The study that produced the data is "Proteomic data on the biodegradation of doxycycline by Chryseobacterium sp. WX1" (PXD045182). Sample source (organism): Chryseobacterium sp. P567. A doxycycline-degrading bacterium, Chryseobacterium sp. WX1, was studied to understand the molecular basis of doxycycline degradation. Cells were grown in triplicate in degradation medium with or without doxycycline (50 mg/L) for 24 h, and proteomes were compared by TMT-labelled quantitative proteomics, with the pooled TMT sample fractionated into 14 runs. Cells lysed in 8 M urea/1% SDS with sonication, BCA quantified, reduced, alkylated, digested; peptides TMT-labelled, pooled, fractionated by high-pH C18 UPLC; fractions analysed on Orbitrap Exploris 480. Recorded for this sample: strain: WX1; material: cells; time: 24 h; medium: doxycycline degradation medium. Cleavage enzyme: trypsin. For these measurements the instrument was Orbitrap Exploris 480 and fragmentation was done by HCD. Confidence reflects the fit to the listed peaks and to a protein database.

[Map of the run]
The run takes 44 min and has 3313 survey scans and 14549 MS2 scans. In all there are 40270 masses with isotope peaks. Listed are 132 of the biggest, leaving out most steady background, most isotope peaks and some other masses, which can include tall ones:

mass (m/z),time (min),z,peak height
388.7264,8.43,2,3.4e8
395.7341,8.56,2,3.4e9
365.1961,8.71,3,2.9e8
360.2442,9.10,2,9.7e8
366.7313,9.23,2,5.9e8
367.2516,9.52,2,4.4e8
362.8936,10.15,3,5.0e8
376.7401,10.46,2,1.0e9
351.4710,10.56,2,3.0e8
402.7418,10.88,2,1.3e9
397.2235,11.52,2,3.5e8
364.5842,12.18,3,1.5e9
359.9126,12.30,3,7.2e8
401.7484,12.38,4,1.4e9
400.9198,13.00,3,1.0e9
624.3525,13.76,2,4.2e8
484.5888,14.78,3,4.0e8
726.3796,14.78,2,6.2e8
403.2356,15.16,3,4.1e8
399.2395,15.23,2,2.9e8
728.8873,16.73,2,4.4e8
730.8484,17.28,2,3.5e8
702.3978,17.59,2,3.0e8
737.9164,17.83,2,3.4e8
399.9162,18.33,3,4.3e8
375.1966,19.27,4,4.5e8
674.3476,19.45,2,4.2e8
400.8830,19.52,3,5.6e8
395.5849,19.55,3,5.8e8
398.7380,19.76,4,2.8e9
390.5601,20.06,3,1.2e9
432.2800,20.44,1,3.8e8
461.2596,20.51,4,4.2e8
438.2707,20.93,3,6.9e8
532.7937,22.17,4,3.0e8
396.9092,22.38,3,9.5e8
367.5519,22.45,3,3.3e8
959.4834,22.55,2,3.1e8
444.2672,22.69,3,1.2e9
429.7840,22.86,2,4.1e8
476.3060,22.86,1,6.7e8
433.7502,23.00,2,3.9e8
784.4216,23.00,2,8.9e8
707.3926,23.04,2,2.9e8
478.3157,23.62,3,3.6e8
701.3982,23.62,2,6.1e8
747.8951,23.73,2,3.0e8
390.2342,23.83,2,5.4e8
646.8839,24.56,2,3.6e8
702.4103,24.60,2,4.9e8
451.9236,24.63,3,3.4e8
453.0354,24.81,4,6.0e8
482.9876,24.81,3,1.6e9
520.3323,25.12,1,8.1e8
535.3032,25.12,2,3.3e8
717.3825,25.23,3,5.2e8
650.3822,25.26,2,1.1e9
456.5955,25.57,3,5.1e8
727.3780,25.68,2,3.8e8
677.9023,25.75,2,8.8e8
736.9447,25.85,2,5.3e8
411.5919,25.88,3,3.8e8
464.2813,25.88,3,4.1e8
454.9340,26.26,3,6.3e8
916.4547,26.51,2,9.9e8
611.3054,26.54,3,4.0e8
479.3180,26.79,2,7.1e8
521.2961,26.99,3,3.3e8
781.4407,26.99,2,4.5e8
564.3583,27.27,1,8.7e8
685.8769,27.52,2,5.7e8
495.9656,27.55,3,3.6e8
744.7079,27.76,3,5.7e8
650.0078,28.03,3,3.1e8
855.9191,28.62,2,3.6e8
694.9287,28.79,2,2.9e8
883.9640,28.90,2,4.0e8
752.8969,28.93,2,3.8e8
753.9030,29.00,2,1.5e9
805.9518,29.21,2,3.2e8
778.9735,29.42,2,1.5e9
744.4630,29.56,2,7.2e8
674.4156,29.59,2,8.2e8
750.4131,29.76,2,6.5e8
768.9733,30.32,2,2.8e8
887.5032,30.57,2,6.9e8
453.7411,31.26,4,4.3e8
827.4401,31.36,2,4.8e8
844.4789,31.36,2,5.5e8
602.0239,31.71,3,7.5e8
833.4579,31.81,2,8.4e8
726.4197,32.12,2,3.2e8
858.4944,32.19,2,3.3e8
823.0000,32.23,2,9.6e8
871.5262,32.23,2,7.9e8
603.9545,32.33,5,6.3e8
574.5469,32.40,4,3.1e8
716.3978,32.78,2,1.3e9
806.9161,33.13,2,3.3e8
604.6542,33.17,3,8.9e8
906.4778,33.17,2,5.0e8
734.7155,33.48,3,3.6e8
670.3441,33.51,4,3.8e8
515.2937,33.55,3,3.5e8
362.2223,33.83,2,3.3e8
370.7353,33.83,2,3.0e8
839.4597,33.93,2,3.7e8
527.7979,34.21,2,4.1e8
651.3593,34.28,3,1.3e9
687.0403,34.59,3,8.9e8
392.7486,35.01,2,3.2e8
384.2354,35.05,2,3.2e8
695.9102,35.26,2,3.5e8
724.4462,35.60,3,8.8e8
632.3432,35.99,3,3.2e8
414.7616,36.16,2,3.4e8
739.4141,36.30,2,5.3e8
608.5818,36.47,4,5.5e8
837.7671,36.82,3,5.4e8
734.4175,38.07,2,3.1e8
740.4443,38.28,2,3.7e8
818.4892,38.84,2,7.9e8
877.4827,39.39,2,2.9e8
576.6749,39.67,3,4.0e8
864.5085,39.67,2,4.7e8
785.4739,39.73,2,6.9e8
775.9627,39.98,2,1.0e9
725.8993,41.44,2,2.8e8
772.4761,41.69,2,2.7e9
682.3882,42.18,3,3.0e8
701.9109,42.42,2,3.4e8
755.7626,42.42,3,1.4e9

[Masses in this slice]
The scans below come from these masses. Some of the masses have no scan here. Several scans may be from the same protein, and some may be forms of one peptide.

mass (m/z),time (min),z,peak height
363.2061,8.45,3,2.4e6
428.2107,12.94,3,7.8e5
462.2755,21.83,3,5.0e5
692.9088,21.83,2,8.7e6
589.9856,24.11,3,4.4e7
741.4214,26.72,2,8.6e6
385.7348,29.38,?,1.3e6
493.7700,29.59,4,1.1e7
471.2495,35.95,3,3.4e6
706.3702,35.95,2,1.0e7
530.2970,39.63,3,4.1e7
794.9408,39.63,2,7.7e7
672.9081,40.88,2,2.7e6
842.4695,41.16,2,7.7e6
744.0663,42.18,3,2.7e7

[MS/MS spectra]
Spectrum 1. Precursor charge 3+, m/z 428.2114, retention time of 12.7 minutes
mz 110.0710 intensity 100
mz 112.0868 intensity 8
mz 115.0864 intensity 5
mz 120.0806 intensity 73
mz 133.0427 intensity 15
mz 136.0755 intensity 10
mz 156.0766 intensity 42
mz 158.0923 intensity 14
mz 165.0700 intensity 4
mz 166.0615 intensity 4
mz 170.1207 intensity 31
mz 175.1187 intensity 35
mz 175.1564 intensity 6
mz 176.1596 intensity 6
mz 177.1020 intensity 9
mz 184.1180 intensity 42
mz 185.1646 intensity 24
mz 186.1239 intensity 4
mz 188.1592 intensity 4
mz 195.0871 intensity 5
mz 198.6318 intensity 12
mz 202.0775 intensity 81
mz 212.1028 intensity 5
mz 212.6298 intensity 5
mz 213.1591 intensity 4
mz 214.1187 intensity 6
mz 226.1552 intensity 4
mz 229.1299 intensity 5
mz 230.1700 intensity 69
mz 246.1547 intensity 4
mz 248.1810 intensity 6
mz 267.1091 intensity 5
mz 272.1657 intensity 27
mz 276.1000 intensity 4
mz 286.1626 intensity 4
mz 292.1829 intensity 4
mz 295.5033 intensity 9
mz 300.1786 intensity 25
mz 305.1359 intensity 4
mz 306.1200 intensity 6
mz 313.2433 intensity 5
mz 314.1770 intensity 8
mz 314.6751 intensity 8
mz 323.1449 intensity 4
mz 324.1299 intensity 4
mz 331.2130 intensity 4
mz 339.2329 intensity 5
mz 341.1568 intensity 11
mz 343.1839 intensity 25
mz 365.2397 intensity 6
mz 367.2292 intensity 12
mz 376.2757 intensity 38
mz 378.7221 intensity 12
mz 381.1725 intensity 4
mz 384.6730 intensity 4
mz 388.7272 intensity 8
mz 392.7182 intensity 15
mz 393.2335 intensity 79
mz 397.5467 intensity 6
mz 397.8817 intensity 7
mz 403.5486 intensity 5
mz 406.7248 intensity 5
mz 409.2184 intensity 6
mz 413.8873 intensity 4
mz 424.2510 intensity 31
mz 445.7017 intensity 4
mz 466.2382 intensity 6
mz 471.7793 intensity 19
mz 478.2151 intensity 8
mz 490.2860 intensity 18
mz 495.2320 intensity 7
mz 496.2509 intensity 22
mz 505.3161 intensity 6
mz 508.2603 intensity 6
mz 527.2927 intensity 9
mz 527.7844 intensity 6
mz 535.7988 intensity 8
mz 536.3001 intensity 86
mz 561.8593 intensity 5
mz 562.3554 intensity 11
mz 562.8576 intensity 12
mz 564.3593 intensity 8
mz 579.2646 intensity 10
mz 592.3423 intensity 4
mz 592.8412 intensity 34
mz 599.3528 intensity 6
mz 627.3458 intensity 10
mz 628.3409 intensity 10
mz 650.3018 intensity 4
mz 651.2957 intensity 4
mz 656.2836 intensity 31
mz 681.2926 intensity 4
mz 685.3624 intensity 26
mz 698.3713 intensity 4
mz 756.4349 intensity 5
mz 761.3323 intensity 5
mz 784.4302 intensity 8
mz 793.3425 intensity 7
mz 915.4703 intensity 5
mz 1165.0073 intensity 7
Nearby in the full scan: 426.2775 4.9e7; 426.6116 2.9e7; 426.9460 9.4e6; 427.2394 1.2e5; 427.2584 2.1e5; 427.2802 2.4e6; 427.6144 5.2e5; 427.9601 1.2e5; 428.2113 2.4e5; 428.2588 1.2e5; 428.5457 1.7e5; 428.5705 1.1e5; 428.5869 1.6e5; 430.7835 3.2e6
Leading candidate: (tmt)-YPHC(cam)SYAR, probability 99%
Fragment assignments: y1+ (175.1187) | y2+ (246.1547) | y3+ (409.2184) | y4+ (496.2509) | y5+ (656.2836) | y6+ (793.3425) | y7++ (445.7017) | b1+ (393.2335) | b2+ (490.2860) | b3+ (627.3458) | b3++ (314.1770) | y1-NH3+ (158.0923) | y2-NH3+ (229.1299) | a1+ (365.2397) | a3+ (599.3528) | H immonium (110.0710) | R-NH3 immonium (112.0868) | C(cam) immonium (133.0427) | Y immonium (136.0755) | intact tag (230.1700)

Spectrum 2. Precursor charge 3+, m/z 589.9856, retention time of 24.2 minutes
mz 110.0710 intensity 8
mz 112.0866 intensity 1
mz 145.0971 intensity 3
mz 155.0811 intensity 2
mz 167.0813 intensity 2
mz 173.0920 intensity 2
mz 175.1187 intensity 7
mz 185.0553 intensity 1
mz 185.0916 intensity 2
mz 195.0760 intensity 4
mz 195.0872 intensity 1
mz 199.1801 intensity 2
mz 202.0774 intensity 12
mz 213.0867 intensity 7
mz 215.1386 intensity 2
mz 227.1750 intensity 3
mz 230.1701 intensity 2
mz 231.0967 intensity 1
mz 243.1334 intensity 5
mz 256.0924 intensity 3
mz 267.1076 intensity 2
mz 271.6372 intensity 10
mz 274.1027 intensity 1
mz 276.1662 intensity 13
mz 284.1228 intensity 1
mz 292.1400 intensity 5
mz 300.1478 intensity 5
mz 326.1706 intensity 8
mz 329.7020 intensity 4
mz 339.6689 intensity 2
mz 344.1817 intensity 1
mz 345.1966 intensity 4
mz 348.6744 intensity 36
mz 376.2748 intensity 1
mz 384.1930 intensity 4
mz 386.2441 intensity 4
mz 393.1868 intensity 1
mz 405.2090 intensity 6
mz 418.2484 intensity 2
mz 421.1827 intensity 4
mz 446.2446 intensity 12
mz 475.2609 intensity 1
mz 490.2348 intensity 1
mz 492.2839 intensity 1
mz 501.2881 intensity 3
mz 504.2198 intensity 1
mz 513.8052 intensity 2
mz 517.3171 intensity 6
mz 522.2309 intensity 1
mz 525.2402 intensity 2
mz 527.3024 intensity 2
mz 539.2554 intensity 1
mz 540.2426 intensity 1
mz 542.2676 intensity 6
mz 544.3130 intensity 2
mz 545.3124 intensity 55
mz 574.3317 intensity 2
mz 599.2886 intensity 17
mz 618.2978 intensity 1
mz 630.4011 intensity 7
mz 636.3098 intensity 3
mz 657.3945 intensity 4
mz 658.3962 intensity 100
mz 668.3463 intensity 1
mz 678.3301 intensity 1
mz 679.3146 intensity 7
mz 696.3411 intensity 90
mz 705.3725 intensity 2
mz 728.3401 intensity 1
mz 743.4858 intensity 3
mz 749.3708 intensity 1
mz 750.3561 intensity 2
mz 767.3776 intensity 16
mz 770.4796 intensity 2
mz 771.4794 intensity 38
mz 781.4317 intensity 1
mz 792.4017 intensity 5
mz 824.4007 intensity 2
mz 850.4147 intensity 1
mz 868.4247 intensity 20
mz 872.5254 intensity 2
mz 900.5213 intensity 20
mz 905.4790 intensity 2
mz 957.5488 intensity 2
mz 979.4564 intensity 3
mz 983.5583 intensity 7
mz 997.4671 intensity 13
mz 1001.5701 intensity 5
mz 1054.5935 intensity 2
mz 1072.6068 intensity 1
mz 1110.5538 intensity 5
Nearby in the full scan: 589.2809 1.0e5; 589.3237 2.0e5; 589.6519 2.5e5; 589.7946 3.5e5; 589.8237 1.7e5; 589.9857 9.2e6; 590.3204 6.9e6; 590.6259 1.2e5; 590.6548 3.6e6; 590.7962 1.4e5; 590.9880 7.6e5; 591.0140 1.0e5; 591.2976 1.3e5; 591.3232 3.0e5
Leading candidate: (tmt)-DTVLLETAPGHETR, probability 99%
Fragment assignments: y1+ (175.1187) | y2+ (276.1662) | y3+ (405.2090) | y4+ (542.2676) | y4++ (271.6372) | y5+ (599.2886) | y5++ (300.1478) | y6+ (696.3411) | y6++ (348.6744) | y7+ (767.3776) | y7++ (384.1930) | y8+ (868.4247) | y9+ (997.4671) | y10+ (1110.5538) | b1+ (345.1966) | b2+ (446.2446) | b3+ (545.3124) | b4+ (658.3962) | b5+ (771.4794) | b6+ (900.5213) | b7+ (1001.5701) | b8+ (1072.6068) | y4-NH3+ (525.2402) | y6-H2O+ (678.3301) | y6-NH3+ (679.3146) | y6-H2O++ (339.6689) | y7-H2O+ (749.3708) | y7-NH3+ (750.3561) | y8-H2O+ (850.4147) | y9-H2O+ (979.4564) | y9-H2O++ (490.2348) | b3-H2O+ (527.3024) | b7-H2O+ (983.5583) | b8-H2O+ (1054.5935) | a2+ (418.2484) | a3+ (517.3171) | a4+ (630.4011) | a5+ (743.4858) | a6+ (872.5254) | internal-TA-CO (145.0971) | internal-PG (155.0811) | internal-TA (173.0920) | internal-GH (195.0872) | internal-LL-CO (199.1801) | internal-ET-H2O (213.0867) | internal-LE-CO (215.1386) | internal-LL (227.1750) | internal-ET (231.0967) | internal-LE (243.1334) | internal-HE (267.1076) | internal-PGH (292.1400) | internal-LET-H2O (326.1706) | internal-LET (344.1817) | internal-PGHE (421.1827) | internal-PGHET (522.2309) | H immonium (110.0710) | R-NH3 immonium (112.0866) | intact tag (230.1701)

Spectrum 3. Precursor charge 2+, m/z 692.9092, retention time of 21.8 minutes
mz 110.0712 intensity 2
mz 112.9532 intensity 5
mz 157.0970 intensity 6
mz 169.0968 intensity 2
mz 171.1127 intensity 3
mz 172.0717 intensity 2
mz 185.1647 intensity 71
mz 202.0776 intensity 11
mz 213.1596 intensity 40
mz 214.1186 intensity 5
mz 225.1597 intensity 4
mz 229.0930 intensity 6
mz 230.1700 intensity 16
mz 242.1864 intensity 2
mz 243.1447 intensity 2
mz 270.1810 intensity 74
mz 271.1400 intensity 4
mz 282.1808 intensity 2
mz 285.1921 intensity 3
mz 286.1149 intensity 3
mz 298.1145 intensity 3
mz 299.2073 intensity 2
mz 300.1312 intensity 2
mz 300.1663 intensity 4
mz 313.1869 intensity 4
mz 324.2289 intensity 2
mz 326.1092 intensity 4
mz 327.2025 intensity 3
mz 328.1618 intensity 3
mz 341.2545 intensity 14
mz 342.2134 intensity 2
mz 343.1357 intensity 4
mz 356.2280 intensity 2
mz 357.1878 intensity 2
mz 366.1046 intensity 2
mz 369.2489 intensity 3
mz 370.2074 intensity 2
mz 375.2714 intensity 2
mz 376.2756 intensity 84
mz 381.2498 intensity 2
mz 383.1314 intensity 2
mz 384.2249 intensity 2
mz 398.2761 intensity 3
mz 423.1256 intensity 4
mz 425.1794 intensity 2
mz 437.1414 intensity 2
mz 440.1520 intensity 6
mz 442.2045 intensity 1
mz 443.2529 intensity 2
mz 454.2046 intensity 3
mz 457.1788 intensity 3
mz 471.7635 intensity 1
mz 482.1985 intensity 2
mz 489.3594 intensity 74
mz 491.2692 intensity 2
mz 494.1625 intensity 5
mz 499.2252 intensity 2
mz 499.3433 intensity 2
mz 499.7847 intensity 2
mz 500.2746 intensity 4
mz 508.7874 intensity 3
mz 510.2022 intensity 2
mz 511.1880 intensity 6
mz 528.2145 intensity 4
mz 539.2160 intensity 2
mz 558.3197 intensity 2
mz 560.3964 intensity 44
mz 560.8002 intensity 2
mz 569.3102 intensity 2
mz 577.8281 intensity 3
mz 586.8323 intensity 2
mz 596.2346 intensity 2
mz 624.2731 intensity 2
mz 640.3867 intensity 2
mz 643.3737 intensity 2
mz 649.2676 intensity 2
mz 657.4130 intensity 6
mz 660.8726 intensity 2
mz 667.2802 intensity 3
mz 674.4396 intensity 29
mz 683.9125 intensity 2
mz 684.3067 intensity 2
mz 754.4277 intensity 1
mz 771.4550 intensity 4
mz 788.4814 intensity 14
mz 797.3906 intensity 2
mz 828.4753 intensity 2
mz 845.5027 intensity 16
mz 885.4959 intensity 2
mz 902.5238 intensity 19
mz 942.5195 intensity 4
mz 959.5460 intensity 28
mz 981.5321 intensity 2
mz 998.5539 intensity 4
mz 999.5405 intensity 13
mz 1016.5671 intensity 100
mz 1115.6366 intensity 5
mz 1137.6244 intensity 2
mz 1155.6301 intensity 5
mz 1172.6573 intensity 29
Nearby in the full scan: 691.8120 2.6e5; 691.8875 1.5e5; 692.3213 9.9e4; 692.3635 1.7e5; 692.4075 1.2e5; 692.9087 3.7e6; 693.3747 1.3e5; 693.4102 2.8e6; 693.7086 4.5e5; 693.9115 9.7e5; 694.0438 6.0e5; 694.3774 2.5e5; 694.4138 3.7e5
Leading candidate: VIGVGGGGNNALK(tmt), probability 99%
Fragment assignments: y1+ (376.2756) | y2+ (489.3594) | y3+ (560.3964) | y4+ (674.4396) | y5+ (788.4814) | y6+ (845.5027) | y7+ (902.5238) | y8+ (959.5460) | y9+ (1016.5671) | y9++ (508.7874) | y10+ (1115.6366) | y10++ (558.3197) | y11+ (1172.6573) | y11++ (586.8323) | y12++ (643.3737) | b2+ (213.1596) | b3+ (270.1810) | b4+ (369.2489) | y4-NH3+ (657.4130) | y5-NH3+ (771.4550) | y6-NH3+ (828.4753) | y7-NH3+ (885.4959) | y7-NH3++ (443.2529) | y8-NH3+ (942.5195) | y8-NH3++ (471.7635) | y9-NH3+ (999.5405) | y9-NH3++ (500.2746) | y11-NH3+ (1155.6301) | a2+ (185.1647) | a3+ (242.1864) | a4+ (341.2545) | internal-GV (157.0970) | internal-IG (171.1127) | internal-GN (172.0717) | internal-GVG (214.1186) | internal-NN (229.0930) | internal-GVGG (271.1400) | internal-GNN (286.1149) | internal-NNA (300.1312) | internal-IGVG (327.2025) | internal-GGNN (343.1357) | intact tag (230.1700)

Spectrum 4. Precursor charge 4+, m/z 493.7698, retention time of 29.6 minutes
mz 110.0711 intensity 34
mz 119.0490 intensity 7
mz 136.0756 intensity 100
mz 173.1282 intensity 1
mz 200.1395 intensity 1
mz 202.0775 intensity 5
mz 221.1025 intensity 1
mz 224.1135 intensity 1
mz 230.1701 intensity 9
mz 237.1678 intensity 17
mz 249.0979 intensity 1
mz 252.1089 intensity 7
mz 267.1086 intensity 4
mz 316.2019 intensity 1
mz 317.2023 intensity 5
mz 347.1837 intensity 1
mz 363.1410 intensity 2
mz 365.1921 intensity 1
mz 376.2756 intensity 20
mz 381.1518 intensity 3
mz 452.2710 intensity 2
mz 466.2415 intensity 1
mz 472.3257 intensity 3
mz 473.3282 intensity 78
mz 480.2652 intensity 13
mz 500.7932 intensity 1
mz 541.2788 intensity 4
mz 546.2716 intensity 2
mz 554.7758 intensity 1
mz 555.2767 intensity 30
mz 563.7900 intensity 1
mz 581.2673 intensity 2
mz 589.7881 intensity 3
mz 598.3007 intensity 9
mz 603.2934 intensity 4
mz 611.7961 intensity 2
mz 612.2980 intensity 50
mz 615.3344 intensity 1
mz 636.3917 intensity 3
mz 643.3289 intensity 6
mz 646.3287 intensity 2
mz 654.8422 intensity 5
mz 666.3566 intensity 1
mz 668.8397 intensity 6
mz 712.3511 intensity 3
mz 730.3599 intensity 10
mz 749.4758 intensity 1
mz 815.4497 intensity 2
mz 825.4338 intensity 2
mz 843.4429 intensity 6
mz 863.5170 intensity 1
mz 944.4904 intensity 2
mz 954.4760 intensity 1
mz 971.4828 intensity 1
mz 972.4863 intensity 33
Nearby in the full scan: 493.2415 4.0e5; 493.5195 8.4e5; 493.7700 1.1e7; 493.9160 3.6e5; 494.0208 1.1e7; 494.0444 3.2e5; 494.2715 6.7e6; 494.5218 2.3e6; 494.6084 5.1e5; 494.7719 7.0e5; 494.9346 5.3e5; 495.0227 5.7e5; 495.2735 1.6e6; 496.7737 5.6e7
Leading candidate: (tmt)-SYYSIEHNIYPK(tmt), probability 99%
Fragment assignments: y1+ (376.2756) | y2+ (473.3282) | y2++ (237.1678) | y3+ (636.3917) | y4+ (749.4758) | y5+ (863.5170) | y6++ (500.7932) | b1+ (317.2023) | b2+ (480.2652) | b3+ (643.3289) | b4+ (730.3599) | b5+ (843.4429) | b6+ (972.4863) | b7++ (555.2767) | b8++ (612.2980) | b9++ (668.8397) | b4-H2O+ (712.3511) | b5-H2O+ (825.4338) | b6-H2O+ (954.4760) | b7-H2O++ (546.2716) | b8-H2O++ (603.2934) | a2+ (452.2710) | a3+ (615.3344) | a5+ (815.4497) | a6+ (944.4904) | internal-HN-CO (224.1135) | internal-EH-H2O (249.0979) | internal-HN (252.1089) | internal-EH (267.1086) | internal-EHN-H2O (363.1410) | internal-HNI (365.1921) | internal-EHN (381.1518) | H immonium (110.0711) | Y immonium (136.0756) | intact tag (230.1701)

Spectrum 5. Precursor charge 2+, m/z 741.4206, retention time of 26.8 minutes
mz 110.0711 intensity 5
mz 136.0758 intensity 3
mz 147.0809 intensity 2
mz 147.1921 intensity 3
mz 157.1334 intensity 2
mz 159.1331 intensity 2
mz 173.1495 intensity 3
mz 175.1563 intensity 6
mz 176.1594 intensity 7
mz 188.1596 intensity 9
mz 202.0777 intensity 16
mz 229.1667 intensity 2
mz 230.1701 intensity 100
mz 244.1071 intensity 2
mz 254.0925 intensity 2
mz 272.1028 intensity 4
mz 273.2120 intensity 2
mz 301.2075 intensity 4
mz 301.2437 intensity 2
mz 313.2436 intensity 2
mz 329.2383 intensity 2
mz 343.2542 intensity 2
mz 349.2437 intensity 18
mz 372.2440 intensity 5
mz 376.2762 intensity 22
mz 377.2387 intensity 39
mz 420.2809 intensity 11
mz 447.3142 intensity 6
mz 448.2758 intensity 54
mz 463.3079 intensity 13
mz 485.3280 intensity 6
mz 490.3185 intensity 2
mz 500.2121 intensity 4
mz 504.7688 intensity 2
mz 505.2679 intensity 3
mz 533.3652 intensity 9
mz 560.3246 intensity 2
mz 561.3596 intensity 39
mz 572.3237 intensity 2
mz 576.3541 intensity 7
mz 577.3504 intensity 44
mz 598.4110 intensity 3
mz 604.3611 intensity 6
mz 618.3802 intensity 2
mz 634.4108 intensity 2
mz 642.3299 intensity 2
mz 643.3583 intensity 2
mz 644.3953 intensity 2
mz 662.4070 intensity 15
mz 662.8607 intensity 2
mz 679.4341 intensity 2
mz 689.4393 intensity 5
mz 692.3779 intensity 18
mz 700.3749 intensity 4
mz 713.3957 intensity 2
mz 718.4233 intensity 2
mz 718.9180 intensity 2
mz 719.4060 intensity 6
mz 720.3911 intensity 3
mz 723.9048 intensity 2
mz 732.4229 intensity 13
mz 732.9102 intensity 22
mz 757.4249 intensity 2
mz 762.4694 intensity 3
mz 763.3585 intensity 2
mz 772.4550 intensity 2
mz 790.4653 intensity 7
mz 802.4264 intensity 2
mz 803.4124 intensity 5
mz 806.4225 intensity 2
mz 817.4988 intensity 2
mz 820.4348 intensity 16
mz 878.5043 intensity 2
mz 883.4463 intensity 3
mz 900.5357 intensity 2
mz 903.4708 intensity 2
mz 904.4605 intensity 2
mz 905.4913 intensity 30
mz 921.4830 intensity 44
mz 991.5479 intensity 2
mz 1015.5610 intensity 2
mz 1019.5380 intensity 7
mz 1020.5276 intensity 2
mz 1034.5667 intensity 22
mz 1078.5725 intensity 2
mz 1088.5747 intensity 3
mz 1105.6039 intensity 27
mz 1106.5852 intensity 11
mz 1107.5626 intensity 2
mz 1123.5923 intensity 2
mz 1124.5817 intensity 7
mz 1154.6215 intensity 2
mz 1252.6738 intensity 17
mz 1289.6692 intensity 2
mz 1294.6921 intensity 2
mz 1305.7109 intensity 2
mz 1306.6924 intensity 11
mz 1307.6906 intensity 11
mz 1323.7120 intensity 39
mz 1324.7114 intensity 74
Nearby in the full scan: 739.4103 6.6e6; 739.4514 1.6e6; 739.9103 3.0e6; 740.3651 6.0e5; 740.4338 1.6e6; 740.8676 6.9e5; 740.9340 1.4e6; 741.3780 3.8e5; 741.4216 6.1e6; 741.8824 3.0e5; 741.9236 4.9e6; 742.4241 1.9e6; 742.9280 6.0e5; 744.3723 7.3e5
Leading candidate: (tmt)-FAITQDNSK(tmt), probability 99%
Fragment assignments: y1+ (376.2762) | y2+ (463.3079) | y3+ (577.3504) | y4+ (692.3779) | y5+ (820.4348) | y6+ (921.4830) | y7+ (1034.5667) | y8+ (1105.6039) | b1+ (377.2387) | b2+ (448.2758) | b3+ (561.3596) | b4+ (662.4070) | b5+ (790.4653) | b6+ (905.4913) | b7+ (1019.5380) | y3-NH3+ (560.3246) | y5-H2O+ (802.4264) | y5-NH3+ (803.4124) | y6-H2O+ (903.4708) | y6-NH3+ (904.4605) | b4-H2O+ (644.3953) | b5-H2O+ (772.4550) | a1+ (349.2437) | a2+ (420.2809) | a3+ (533.3652) | a4+ (634.4108) | a5+ (762.4694) | precursor-H2O++ (732.4229) | precursor-NH3++ (732.9102) | intact tag (230.1701)

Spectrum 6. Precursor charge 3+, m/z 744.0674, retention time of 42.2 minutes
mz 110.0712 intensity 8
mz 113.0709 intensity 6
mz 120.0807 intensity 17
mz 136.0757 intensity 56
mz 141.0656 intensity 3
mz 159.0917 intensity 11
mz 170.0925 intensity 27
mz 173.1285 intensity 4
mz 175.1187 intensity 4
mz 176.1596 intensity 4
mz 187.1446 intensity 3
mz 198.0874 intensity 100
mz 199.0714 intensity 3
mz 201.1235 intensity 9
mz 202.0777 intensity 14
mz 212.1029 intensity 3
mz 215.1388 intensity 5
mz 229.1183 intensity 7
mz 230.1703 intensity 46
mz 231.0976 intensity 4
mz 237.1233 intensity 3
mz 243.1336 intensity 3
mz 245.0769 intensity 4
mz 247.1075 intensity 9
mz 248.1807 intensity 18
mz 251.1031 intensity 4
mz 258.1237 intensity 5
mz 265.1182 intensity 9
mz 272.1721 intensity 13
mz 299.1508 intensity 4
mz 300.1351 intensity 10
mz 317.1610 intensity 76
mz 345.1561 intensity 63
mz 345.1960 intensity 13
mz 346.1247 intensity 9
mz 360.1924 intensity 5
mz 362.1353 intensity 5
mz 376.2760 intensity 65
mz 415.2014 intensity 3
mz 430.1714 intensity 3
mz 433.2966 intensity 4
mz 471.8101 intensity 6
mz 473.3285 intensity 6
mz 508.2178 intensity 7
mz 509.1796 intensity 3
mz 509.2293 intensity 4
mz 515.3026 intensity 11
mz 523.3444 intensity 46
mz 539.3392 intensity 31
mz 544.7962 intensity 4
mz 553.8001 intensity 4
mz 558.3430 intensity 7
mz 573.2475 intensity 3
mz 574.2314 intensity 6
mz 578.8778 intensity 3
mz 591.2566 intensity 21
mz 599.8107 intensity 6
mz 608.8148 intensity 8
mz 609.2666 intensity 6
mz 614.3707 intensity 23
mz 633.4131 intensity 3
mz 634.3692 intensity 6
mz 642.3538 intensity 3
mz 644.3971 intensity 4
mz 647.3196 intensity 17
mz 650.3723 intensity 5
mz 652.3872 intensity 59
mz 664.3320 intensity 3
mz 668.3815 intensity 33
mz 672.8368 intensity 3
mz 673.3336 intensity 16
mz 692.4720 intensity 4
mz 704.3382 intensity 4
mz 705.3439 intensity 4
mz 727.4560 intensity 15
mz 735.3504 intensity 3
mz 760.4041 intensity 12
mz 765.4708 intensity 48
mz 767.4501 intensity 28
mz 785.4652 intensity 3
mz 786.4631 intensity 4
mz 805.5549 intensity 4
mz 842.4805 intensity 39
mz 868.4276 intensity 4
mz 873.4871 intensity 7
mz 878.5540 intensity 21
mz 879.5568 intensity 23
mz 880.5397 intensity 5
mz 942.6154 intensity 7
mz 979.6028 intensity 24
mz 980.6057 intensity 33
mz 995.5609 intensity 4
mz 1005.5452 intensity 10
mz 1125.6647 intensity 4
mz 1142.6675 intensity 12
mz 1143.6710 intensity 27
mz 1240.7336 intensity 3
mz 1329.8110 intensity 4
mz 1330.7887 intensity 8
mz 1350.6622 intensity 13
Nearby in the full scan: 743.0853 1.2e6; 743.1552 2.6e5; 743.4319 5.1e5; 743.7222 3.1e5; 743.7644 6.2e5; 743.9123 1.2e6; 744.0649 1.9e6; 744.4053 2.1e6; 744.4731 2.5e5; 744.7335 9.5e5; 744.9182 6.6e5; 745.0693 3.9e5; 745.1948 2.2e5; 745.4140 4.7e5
Leading candidate: (tmt)-N(deam)GIVLDYTEN(deam)IVEYK(tmt), probability 99%
Fragment assignments: y1+ (376.2760) | y2+ (539.3392) | y3+ (668.3815) | y4+ (767.4501) | y5+ (880.5397) | y6+ (995.5609) | b1+ (345.1960) | b3+ (515.3026) | b4+ (614.3707) | b5+ (727.4560) | b6+ (842.4805) | b7+ (1005.5452) | b10+ (1350.6622) | y3-H2O+ (650.3723) | y7-H2O++ (553.8001) | internal-TEN(deam) (346.1247) | Y immonium (136.0757) | intact tag (230.1703)

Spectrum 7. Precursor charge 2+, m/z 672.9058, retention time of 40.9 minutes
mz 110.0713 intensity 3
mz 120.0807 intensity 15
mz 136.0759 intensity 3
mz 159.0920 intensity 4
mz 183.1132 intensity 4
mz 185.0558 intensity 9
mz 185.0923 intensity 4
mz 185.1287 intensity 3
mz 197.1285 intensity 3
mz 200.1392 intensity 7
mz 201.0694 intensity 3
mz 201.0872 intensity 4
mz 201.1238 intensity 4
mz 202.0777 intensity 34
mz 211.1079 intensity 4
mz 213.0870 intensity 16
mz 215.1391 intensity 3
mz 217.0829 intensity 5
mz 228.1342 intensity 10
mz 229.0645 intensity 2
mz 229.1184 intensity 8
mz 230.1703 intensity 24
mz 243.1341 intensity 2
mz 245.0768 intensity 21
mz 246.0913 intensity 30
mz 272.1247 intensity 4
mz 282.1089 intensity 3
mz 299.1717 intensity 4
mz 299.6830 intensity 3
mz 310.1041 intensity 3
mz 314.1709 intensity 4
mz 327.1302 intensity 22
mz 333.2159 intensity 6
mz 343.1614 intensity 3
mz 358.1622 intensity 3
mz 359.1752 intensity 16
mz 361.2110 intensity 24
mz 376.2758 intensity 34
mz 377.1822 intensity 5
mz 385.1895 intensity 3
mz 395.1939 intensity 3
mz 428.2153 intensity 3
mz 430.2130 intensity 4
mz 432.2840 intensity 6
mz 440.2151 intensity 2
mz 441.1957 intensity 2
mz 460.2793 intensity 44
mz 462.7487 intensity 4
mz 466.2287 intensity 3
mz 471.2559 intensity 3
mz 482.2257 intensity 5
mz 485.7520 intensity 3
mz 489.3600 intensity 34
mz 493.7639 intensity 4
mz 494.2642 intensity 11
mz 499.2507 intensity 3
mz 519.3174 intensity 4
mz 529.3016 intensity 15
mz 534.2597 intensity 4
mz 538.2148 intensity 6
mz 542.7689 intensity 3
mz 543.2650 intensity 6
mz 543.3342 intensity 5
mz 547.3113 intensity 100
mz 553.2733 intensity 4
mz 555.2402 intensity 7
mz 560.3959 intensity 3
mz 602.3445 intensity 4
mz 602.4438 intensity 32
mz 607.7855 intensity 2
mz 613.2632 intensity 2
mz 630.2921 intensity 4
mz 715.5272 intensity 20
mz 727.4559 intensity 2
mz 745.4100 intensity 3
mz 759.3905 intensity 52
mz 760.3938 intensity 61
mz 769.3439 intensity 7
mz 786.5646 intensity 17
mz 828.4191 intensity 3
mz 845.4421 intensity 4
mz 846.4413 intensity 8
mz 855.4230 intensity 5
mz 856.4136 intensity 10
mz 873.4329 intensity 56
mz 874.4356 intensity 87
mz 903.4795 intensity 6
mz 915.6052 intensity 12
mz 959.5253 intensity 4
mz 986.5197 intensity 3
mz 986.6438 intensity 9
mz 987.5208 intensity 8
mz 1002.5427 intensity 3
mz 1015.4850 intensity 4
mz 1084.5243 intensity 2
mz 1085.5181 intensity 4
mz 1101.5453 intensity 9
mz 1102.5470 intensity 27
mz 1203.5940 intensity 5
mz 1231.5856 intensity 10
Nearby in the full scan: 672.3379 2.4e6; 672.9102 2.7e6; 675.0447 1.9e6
Leading candidate: MNLAEAIILK(tmt), probability 90%
Fragment assignments: y1+ (376.2758) | y2+ (489.3600) | y3+ (602.4438) | y4+ (715.5272) | y5+ (786.5646) | y6+ (915.6052) | y7+ (986.6438) | b2+ (246.0913) | b3+ (359.1752) | b4+ (430.2130) | b6+ (630.2921) | b2-NH3+ (229.0645) | b6-NH3+ (613.2632) | intact tag (230.1703)

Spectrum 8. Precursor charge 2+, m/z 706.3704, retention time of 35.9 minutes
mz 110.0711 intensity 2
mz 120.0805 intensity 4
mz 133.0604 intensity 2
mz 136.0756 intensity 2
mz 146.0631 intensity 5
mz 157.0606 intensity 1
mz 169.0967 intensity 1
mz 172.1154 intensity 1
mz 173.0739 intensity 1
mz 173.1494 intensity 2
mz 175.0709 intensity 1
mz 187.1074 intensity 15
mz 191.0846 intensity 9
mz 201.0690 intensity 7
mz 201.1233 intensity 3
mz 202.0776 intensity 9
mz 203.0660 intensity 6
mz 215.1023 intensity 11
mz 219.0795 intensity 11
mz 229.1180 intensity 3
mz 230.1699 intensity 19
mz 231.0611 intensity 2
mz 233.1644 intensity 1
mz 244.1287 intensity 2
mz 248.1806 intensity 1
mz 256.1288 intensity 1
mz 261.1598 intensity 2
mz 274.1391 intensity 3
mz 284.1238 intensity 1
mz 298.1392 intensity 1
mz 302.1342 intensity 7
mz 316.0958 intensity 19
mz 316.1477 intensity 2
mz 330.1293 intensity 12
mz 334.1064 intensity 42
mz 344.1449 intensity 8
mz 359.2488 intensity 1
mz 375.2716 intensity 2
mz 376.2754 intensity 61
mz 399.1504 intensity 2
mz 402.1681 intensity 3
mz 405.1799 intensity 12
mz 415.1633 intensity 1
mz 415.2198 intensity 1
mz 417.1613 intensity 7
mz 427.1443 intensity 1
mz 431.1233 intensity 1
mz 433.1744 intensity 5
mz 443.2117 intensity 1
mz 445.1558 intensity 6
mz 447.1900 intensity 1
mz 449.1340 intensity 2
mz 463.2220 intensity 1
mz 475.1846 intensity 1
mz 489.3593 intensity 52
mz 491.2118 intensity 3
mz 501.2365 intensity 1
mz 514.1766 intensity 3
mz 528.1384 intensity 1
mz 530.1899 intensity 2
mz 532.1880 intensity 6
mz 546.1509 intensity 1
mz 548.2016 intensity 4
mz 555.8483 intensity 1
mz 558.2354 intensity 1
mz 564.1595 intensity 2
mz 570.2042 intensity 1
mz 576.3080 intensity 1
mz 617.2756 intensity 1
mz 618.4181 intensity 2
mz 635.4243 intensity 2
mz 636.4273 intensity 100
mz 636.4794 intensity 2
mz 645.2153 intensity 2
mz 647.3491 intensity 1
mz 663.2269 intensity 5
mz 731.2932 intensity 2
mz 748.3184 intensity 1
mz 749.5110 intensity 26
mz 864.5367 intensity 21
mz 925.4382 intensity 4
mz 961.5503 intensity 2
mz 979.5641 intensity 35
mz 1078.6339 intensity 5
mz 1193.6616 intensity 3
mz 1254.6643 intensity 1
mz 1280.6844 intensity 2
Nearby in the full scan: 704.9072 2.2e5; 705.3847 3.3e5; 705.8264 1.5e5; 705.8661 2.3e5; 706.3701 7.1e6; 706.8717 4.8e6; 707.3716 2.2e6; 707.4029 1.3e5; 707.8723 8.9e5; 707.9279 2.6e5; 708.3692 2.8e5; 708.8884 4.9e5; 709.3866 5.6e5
Leading candidate: MSDVDDIFLK(tmt), probability 99%
Fragment assignments: y1+ (376.2754) | y2+ (489.3593) | y3+ (636.4273) | y4+ (749.5110) | y5+ (864.5367) | y6+ (979.5641) | y7+ (1078.6339) | y8+ (1193.6616) | y9+ (1280.6844) | b2+ (219.0795) | b3+ (334.1064) | b4+ (433.1744) | b5+ (548.2016) | b6+ (663.2269) | y1-NH3+ (359.2488) | y3-H2O+ (618.4181) | y6-H2O+ (961.5503) | b2-H2O+ (201.0690) | b3-H2O+ (316.0958) | b4-H2O+ (415.1633) | b5-H2O+ (530.1899) | b6-H2O+ (645.2153) | a2+ (191.0846) | a4+ (405.1799) | internal-SD-CO (175.0709) | internal-DV-CO (187.1074) | internal-DI-CO (201.1233) | internal-SD (203.0660) | internal-DV (215.1023) | internal-DI (229.1180) | internal-DD (231.0611) | internal-IF-CO (233.1644) | internal-IF (261.1598) | internal-SDV-H2O (284.1238) | internal-SDV (302.1342) | internal-DVD (330.1293) | internal-DDI (344.1449) | internal-SDVD (417.1613) | internal-VDDI (443.2117) | internal-DVDD (445.1558) | internal-DDIF (491.2118) | F immonium (120.0805) | intact tag (230.1699)

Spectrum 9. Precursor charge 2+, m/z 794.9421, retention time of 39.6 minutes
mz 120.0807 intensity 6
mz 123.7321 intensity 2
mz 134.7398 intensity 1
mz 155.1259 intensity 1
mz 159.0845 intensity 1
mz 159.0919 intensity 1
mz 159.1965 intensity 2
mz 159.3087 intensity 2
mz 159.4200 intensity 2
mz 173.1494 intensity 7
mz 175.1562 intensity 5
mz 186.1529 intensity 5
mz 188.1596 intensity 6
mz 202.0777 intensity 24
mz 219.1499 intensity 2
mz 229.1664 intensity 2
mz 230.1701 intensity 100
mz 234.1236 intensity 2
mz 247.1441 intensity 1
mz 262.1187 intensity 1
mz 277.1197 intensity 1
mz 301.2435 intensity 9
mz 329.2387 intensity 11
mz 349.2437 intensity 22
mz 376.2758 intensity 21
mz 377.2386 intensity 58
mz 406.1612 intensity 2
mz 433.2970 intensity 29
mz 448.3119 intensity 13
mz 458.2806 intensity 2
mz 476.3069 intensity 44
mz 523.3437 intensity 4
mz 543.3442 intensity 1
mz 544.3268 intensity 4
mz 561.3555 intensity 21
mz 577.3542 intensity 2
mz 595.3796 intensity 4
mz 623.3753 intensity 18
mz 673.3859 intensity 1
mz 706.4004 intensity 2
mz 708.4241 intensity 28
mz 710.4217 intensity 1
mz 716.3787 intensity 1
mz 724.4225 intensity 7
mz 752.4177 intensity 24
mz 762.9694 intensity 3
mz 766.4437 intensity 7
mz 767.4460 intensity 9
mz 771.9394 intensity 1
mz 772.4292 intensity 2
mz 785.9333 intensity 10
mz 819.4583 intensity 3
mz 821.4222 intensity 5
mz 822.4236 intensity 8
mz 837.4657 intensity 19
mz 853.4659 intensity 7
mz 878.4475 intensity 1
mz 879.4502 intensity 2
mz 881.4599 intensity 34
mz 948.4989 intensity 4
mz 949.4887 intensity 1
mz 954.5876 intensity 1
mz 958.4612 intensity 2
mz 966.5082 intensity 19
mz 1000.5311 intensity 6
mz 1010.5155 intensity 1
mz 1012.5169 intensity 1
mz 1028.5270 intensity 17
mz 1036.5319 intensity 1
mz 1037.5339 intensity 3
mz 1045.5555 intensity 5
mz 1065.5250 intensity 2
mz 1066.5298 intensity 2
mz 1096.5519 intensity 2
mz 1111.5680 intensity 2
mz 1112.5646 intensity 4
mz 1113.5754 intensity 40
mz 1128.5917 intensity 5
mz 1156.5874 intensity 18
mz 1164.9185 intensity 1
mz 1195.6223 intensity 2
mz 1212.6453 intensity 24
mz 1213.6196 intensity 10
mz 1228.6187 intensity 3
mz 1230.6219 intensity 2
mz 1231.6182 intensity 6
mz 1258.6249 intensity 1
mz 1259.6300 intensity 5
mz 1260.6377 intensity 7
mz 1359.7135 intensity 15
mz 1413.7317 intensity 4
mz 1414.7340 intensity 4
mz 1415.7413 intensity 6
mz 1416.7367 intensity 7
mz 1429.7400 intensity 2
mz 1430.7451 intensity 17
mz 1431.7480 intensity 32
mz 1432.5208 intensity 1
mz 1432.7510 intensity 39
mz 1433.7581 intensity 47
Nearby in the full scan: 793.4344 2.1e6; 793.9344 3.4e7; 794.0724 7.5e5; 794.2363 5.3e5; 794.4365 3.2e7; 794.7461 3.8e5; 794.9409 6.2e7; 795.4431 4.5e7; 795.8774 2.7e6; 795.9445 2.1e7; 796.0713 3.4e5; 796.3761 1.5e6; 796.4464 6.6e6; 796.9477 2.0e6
Leading candidate: (tmt)-VFTEDGWFK(tmt) at M+2, probability 85%
Fragment assignments: y1+ (376.2758) | y2+ (523.3437) | y4+ (766.4437) | y6+ (1010.5155) | y7+ (1111.5680) | y8+ (1258.6249) | b1+ (329.2387) | b2+ (476.3069) | b3+ (577.3542) | b4+ (706.4004) | b5+ (821.4222) | b6+ (878.4475) | a1+ (301.2435) | a2+ (448.3119) | F immonium (120.0807) | W immonium (159.0919) | intact tag (230.1701) | y4+ isotope (767.4460) | b5+ isotope (822.4236) | b6+ isotope (879.4502) | y7+ isotope (1112.5646) | y7+ 2nd isotope (1113.5754) | y8+ isotope (1259.6300) | y8+ 2nd isotope (1260.6377)

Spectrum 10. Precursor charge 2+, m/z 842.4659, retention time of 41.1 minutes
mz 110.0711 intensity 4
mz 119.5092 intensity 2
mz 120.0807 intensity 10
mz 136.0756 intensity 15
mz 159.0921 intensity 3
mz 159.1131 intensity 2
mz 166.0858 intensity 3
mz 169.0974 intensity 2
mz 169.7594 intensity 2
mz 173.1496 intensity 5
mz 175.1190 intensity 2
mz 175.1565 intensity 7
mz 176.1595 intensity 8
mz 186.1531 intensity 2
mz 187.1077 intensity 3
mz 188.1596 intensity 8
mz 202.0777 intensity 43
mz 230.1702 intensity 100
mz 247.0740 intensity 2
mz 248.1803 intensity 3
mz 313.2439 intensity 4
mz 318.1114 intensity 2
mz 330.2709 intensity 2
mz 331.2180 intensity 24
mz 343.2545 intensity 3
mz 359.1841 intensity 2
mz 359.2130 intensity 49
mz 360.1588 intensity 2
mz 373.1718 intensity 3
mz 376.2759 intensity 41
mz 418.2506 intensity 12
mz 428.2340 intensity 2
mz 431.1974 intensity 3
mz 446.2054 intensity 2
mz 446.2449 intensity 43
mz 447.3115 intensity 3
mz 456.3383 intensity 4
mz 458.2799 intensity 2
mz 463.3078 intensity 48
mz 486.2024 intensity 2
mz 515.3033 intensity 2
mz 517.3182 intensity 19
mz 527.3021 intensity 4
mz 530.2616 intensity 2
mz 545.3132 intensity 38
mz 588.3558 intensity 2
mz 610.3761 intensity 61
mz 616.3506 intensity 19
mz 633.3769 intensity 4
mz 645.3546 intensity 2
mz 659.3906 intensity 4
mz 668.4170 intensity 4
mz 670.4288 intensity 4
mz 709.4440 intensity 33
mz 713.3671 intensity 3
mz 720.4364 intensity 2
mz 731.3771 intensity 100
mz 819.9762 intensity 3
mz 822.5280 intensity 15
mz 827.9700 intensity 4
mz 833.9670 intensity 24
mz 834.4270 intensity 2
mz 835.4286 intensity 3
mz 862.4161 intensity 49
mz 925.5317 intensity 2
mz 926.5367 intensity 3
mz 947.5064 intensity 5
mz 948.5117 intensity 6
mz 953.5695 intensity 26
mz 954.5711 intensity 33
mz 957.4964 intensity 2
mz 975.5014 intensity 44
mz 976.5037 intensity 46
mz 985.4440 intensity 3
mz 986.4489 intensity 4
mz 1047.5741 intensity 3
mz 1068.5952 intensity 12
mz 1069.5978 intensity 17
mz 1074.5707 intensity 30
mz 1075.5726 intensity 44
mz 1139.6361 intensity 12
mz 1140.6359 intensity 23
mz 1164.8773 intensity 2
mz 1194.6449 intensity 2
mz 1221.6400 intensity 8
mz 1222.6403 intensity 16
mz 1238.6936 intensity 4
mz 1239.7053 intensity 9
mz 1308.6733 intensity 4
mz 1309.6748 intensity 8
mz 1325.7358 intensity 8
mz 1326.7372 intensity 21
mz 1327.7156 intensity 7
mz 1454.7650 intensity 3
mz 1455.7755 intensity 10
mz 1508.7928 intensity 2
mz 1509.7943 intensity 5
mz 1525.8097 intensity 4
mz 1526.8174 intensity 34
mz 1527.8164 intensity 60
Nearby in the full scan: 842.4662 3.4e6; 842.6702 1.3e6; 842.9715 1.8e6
Leading candidate: (tmt)-ESVADMLVFSK(tmt), probability 90%
Fragment assignments: y1+ (376.2759) | y2+ (463.3078) | y3+ (610.3761) | y4+ (709.4440) | y5+ (822.5280) | y6+ (953.5695) | y7+ (1068.5952) | y8+ (1139.6361) | y9+ (1238.6936) | y10+ (1325.7358) | b1+ (359.2130) | b2+ (446.2449) | b3+ (545.3132) | b4+ (616.3506) | b5+ (731.3771) | b6+ (862.4161) | b7+ (975.5014) | b8+ (1074.5707) | b9+ (1221.6400) | b10+ (1308.6733) | b2-H2O+ (428.2340) | b3-H2O+ (527.3021) | b5-H2O+ (713.3671) | b7-H2O+ (957.4964) | a1+ (331.2180) | a2+ (418.2506) | a3+ (517.3182) | a4+ (588.3558) | a6+ (834.4270) | a7+ (947.5064) | precursor-NH3++ (833.9670) | internal-SV-CO (159.1131) | internal-SV-H2O (169.0974) | internal-SV (187.1077) | internal-DM (247.0740) | internal-ADM (318.1114) | internal-DML (360.1588) | internal-SVAD (373.1718) | internal-ADML (431.1974) | F immonium (120.0807) | intact tag (230.1702) | a7+ isotope (948.5117) | b7+ isotope (976.5037)

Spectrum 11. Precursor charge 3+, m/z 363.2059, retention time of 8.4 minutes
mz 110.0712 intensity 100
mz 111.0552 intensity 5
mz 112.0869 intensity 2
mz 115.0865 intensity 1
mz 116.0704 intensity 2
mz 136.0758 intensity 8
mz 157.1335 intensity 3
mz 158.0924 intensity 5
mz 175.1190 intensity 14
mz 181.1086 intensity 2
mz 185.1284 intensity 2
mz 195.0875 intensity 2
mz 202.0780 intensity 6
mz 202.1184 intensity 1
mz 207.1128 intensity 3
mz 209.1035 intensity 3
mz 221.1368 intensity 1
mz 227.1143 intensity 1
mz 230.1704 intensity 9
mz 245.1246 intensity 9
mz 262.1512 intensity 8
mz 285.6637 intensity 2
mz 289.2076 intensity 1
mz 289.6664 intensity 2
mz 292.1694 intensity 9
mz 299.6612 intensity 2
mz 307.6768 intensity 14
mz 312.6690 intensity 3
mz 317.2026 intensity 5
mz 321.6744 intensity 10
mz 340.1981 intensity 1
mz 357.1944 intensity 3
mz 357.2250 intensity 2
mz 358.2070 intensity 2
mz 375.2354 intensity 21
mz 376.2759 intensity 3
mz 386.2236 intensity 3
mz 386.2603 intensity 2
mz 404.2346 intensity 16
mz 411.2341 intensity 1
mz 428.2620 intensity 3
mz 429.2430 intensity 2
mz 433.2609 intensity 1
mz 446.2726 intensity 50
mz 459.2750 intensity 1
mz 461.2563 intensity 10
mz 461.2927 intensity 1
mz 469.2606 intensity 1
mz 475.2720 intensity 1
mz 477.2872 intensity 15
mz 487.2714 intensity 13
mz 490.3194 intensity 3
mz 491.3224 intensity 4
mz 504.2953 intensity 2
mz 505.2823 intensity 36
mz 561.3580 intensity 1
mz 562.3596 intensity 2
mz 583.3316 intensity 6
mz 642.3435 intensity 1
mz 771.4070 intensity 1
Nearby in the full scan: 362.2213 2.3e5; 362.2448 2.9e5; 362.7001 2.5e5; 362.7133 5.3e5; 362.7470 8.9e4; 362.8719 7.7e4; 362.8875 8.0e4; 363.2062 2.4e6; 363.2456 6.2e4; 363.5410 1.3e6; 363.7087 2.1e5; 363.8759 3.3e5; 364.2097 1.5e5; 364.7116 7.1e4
Leading candidate: (tmt)-SSTHALSR, probability 99%
Fragment assignments: y1+ (175.1190) | y2+ (262.1512) | y3+ (375.2354) | y4+ (446.2726) | y5+ (583.3316) | y5++ (292.1694) | y7+ (771.4070) | b1+ (317.2026) | b2+ (404.2346) | b3+ (505.2823) | b4+ (642.3435) | b4++ (321.6744) | b5++ (357.1944) | y1-NH3+ (158.0924) | y2-NH3+ (245.1246) | y3-H2O+ (357.2250) | y3-NH3+ (358.2070) | y4-H2O+ (428.2620) | y4-NH3+ (429.2430) | b2-H2O+ (386.2236) | b3-H2O+ (487.2714) | b4-H2O++ (312.6690) | a1+ (289.2076) | a3+ (477.2872) | internal-AL-CO (157.1335) | internal-HA-CO (181.1086) | internal-AL (185.1284) | internal-HA (209.1035) | H immonium (110.0712) | R-NH3 immonium (112.0869) | intact tag (230.1704)

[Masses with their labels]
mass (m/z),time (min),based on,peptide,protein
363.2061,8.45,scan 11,(tmt)-SSTHALSR,SDR family NAD(P)-dependent oxidoreductase (A0A411DKQ0)
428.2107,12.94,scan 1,(tmt)-YPHC(cam)SYAR,N-acetyltransferase (A0A411DNB3)
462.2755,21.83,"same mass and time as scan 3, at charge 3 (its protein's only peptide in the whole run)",VIGVGGGGNNALK(tmt),ftsZ (rests on one peptide)
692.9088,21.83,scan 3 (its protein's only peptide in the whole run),VIGVGGGGNNALK(tmt),ftsZ (rests on one peptide)
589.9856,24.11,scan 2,(tmt)-DTVLLETAPGHETR,SDR family NAD(P)-dependent oxidoreductase (A0A411DKQ0)
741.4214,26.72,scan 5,(tmt)-FAITQDNSK(tmt),a variant or close relative of SDR family NAD(P)-dependent oxidoreductase (A0A411DKQ0)
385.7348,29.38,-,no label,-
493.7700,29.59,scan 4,(tmt)-SYYSIEHNIYPK(tmt),arginine deiminase (A0A0N0ZUU9)
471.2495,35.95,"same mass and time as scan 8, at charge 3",MSDVDDIFLK(tmt),N-acetyltransferase (A0A411DNB3)
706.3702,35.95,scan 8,MSDVDDIFLK(tmt),N-acetyltransferase (A0A411DNB3)
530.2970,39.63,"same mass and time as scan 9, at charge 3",(tmt)-VFTEDGWFK(tmt) at M+2,Long-chain fatty acid--CoA ligase (A0A411DJ28)
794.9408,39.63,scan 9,(tmt)-VFTEDGWFK(tmt) at M+2,Long-chain fatty acid--CoA ligase (A0A411DJ28)
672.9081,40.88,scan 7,MNLAEAIILK(tmt),Long-chain fatty acid--CoA ligase (A0A411DJ28)
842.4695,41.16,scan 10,(tmt)-ESVADMLVFSK(tmt),Long-chain fatty acid--CoA ligase (A0A411DJ28)
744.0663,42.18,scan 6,(tmt)-N(deam)GIVLDYTEN(deam)IVEYK(tmt),a variant or close relative of gcvP

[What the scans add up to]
- Scans 1 and 8: 2 peptides of N-acetyltransferase (EU348_11970, A0A411DNB3, Chryseobacterium indologenes). These scans cover residues 73-80 and 86-95 of its 96 residues.
- Scans 2, 5 and 11: 3 peptides of SDR family NAD(P)-dependent oxidoreductase (EU348_06880, A0A411DKQ0, Chryseobacterium indologenes) or of its close relatives.
- Scans 7, 9 and 10: 3 peptides of Long-chain fatty acid--CoA ligase (EU348_03695, A0A411DJ28, Chryseobacterium indologenes). These scans cover residues 1-10, 318-328 and 426-434 of its 588 residues.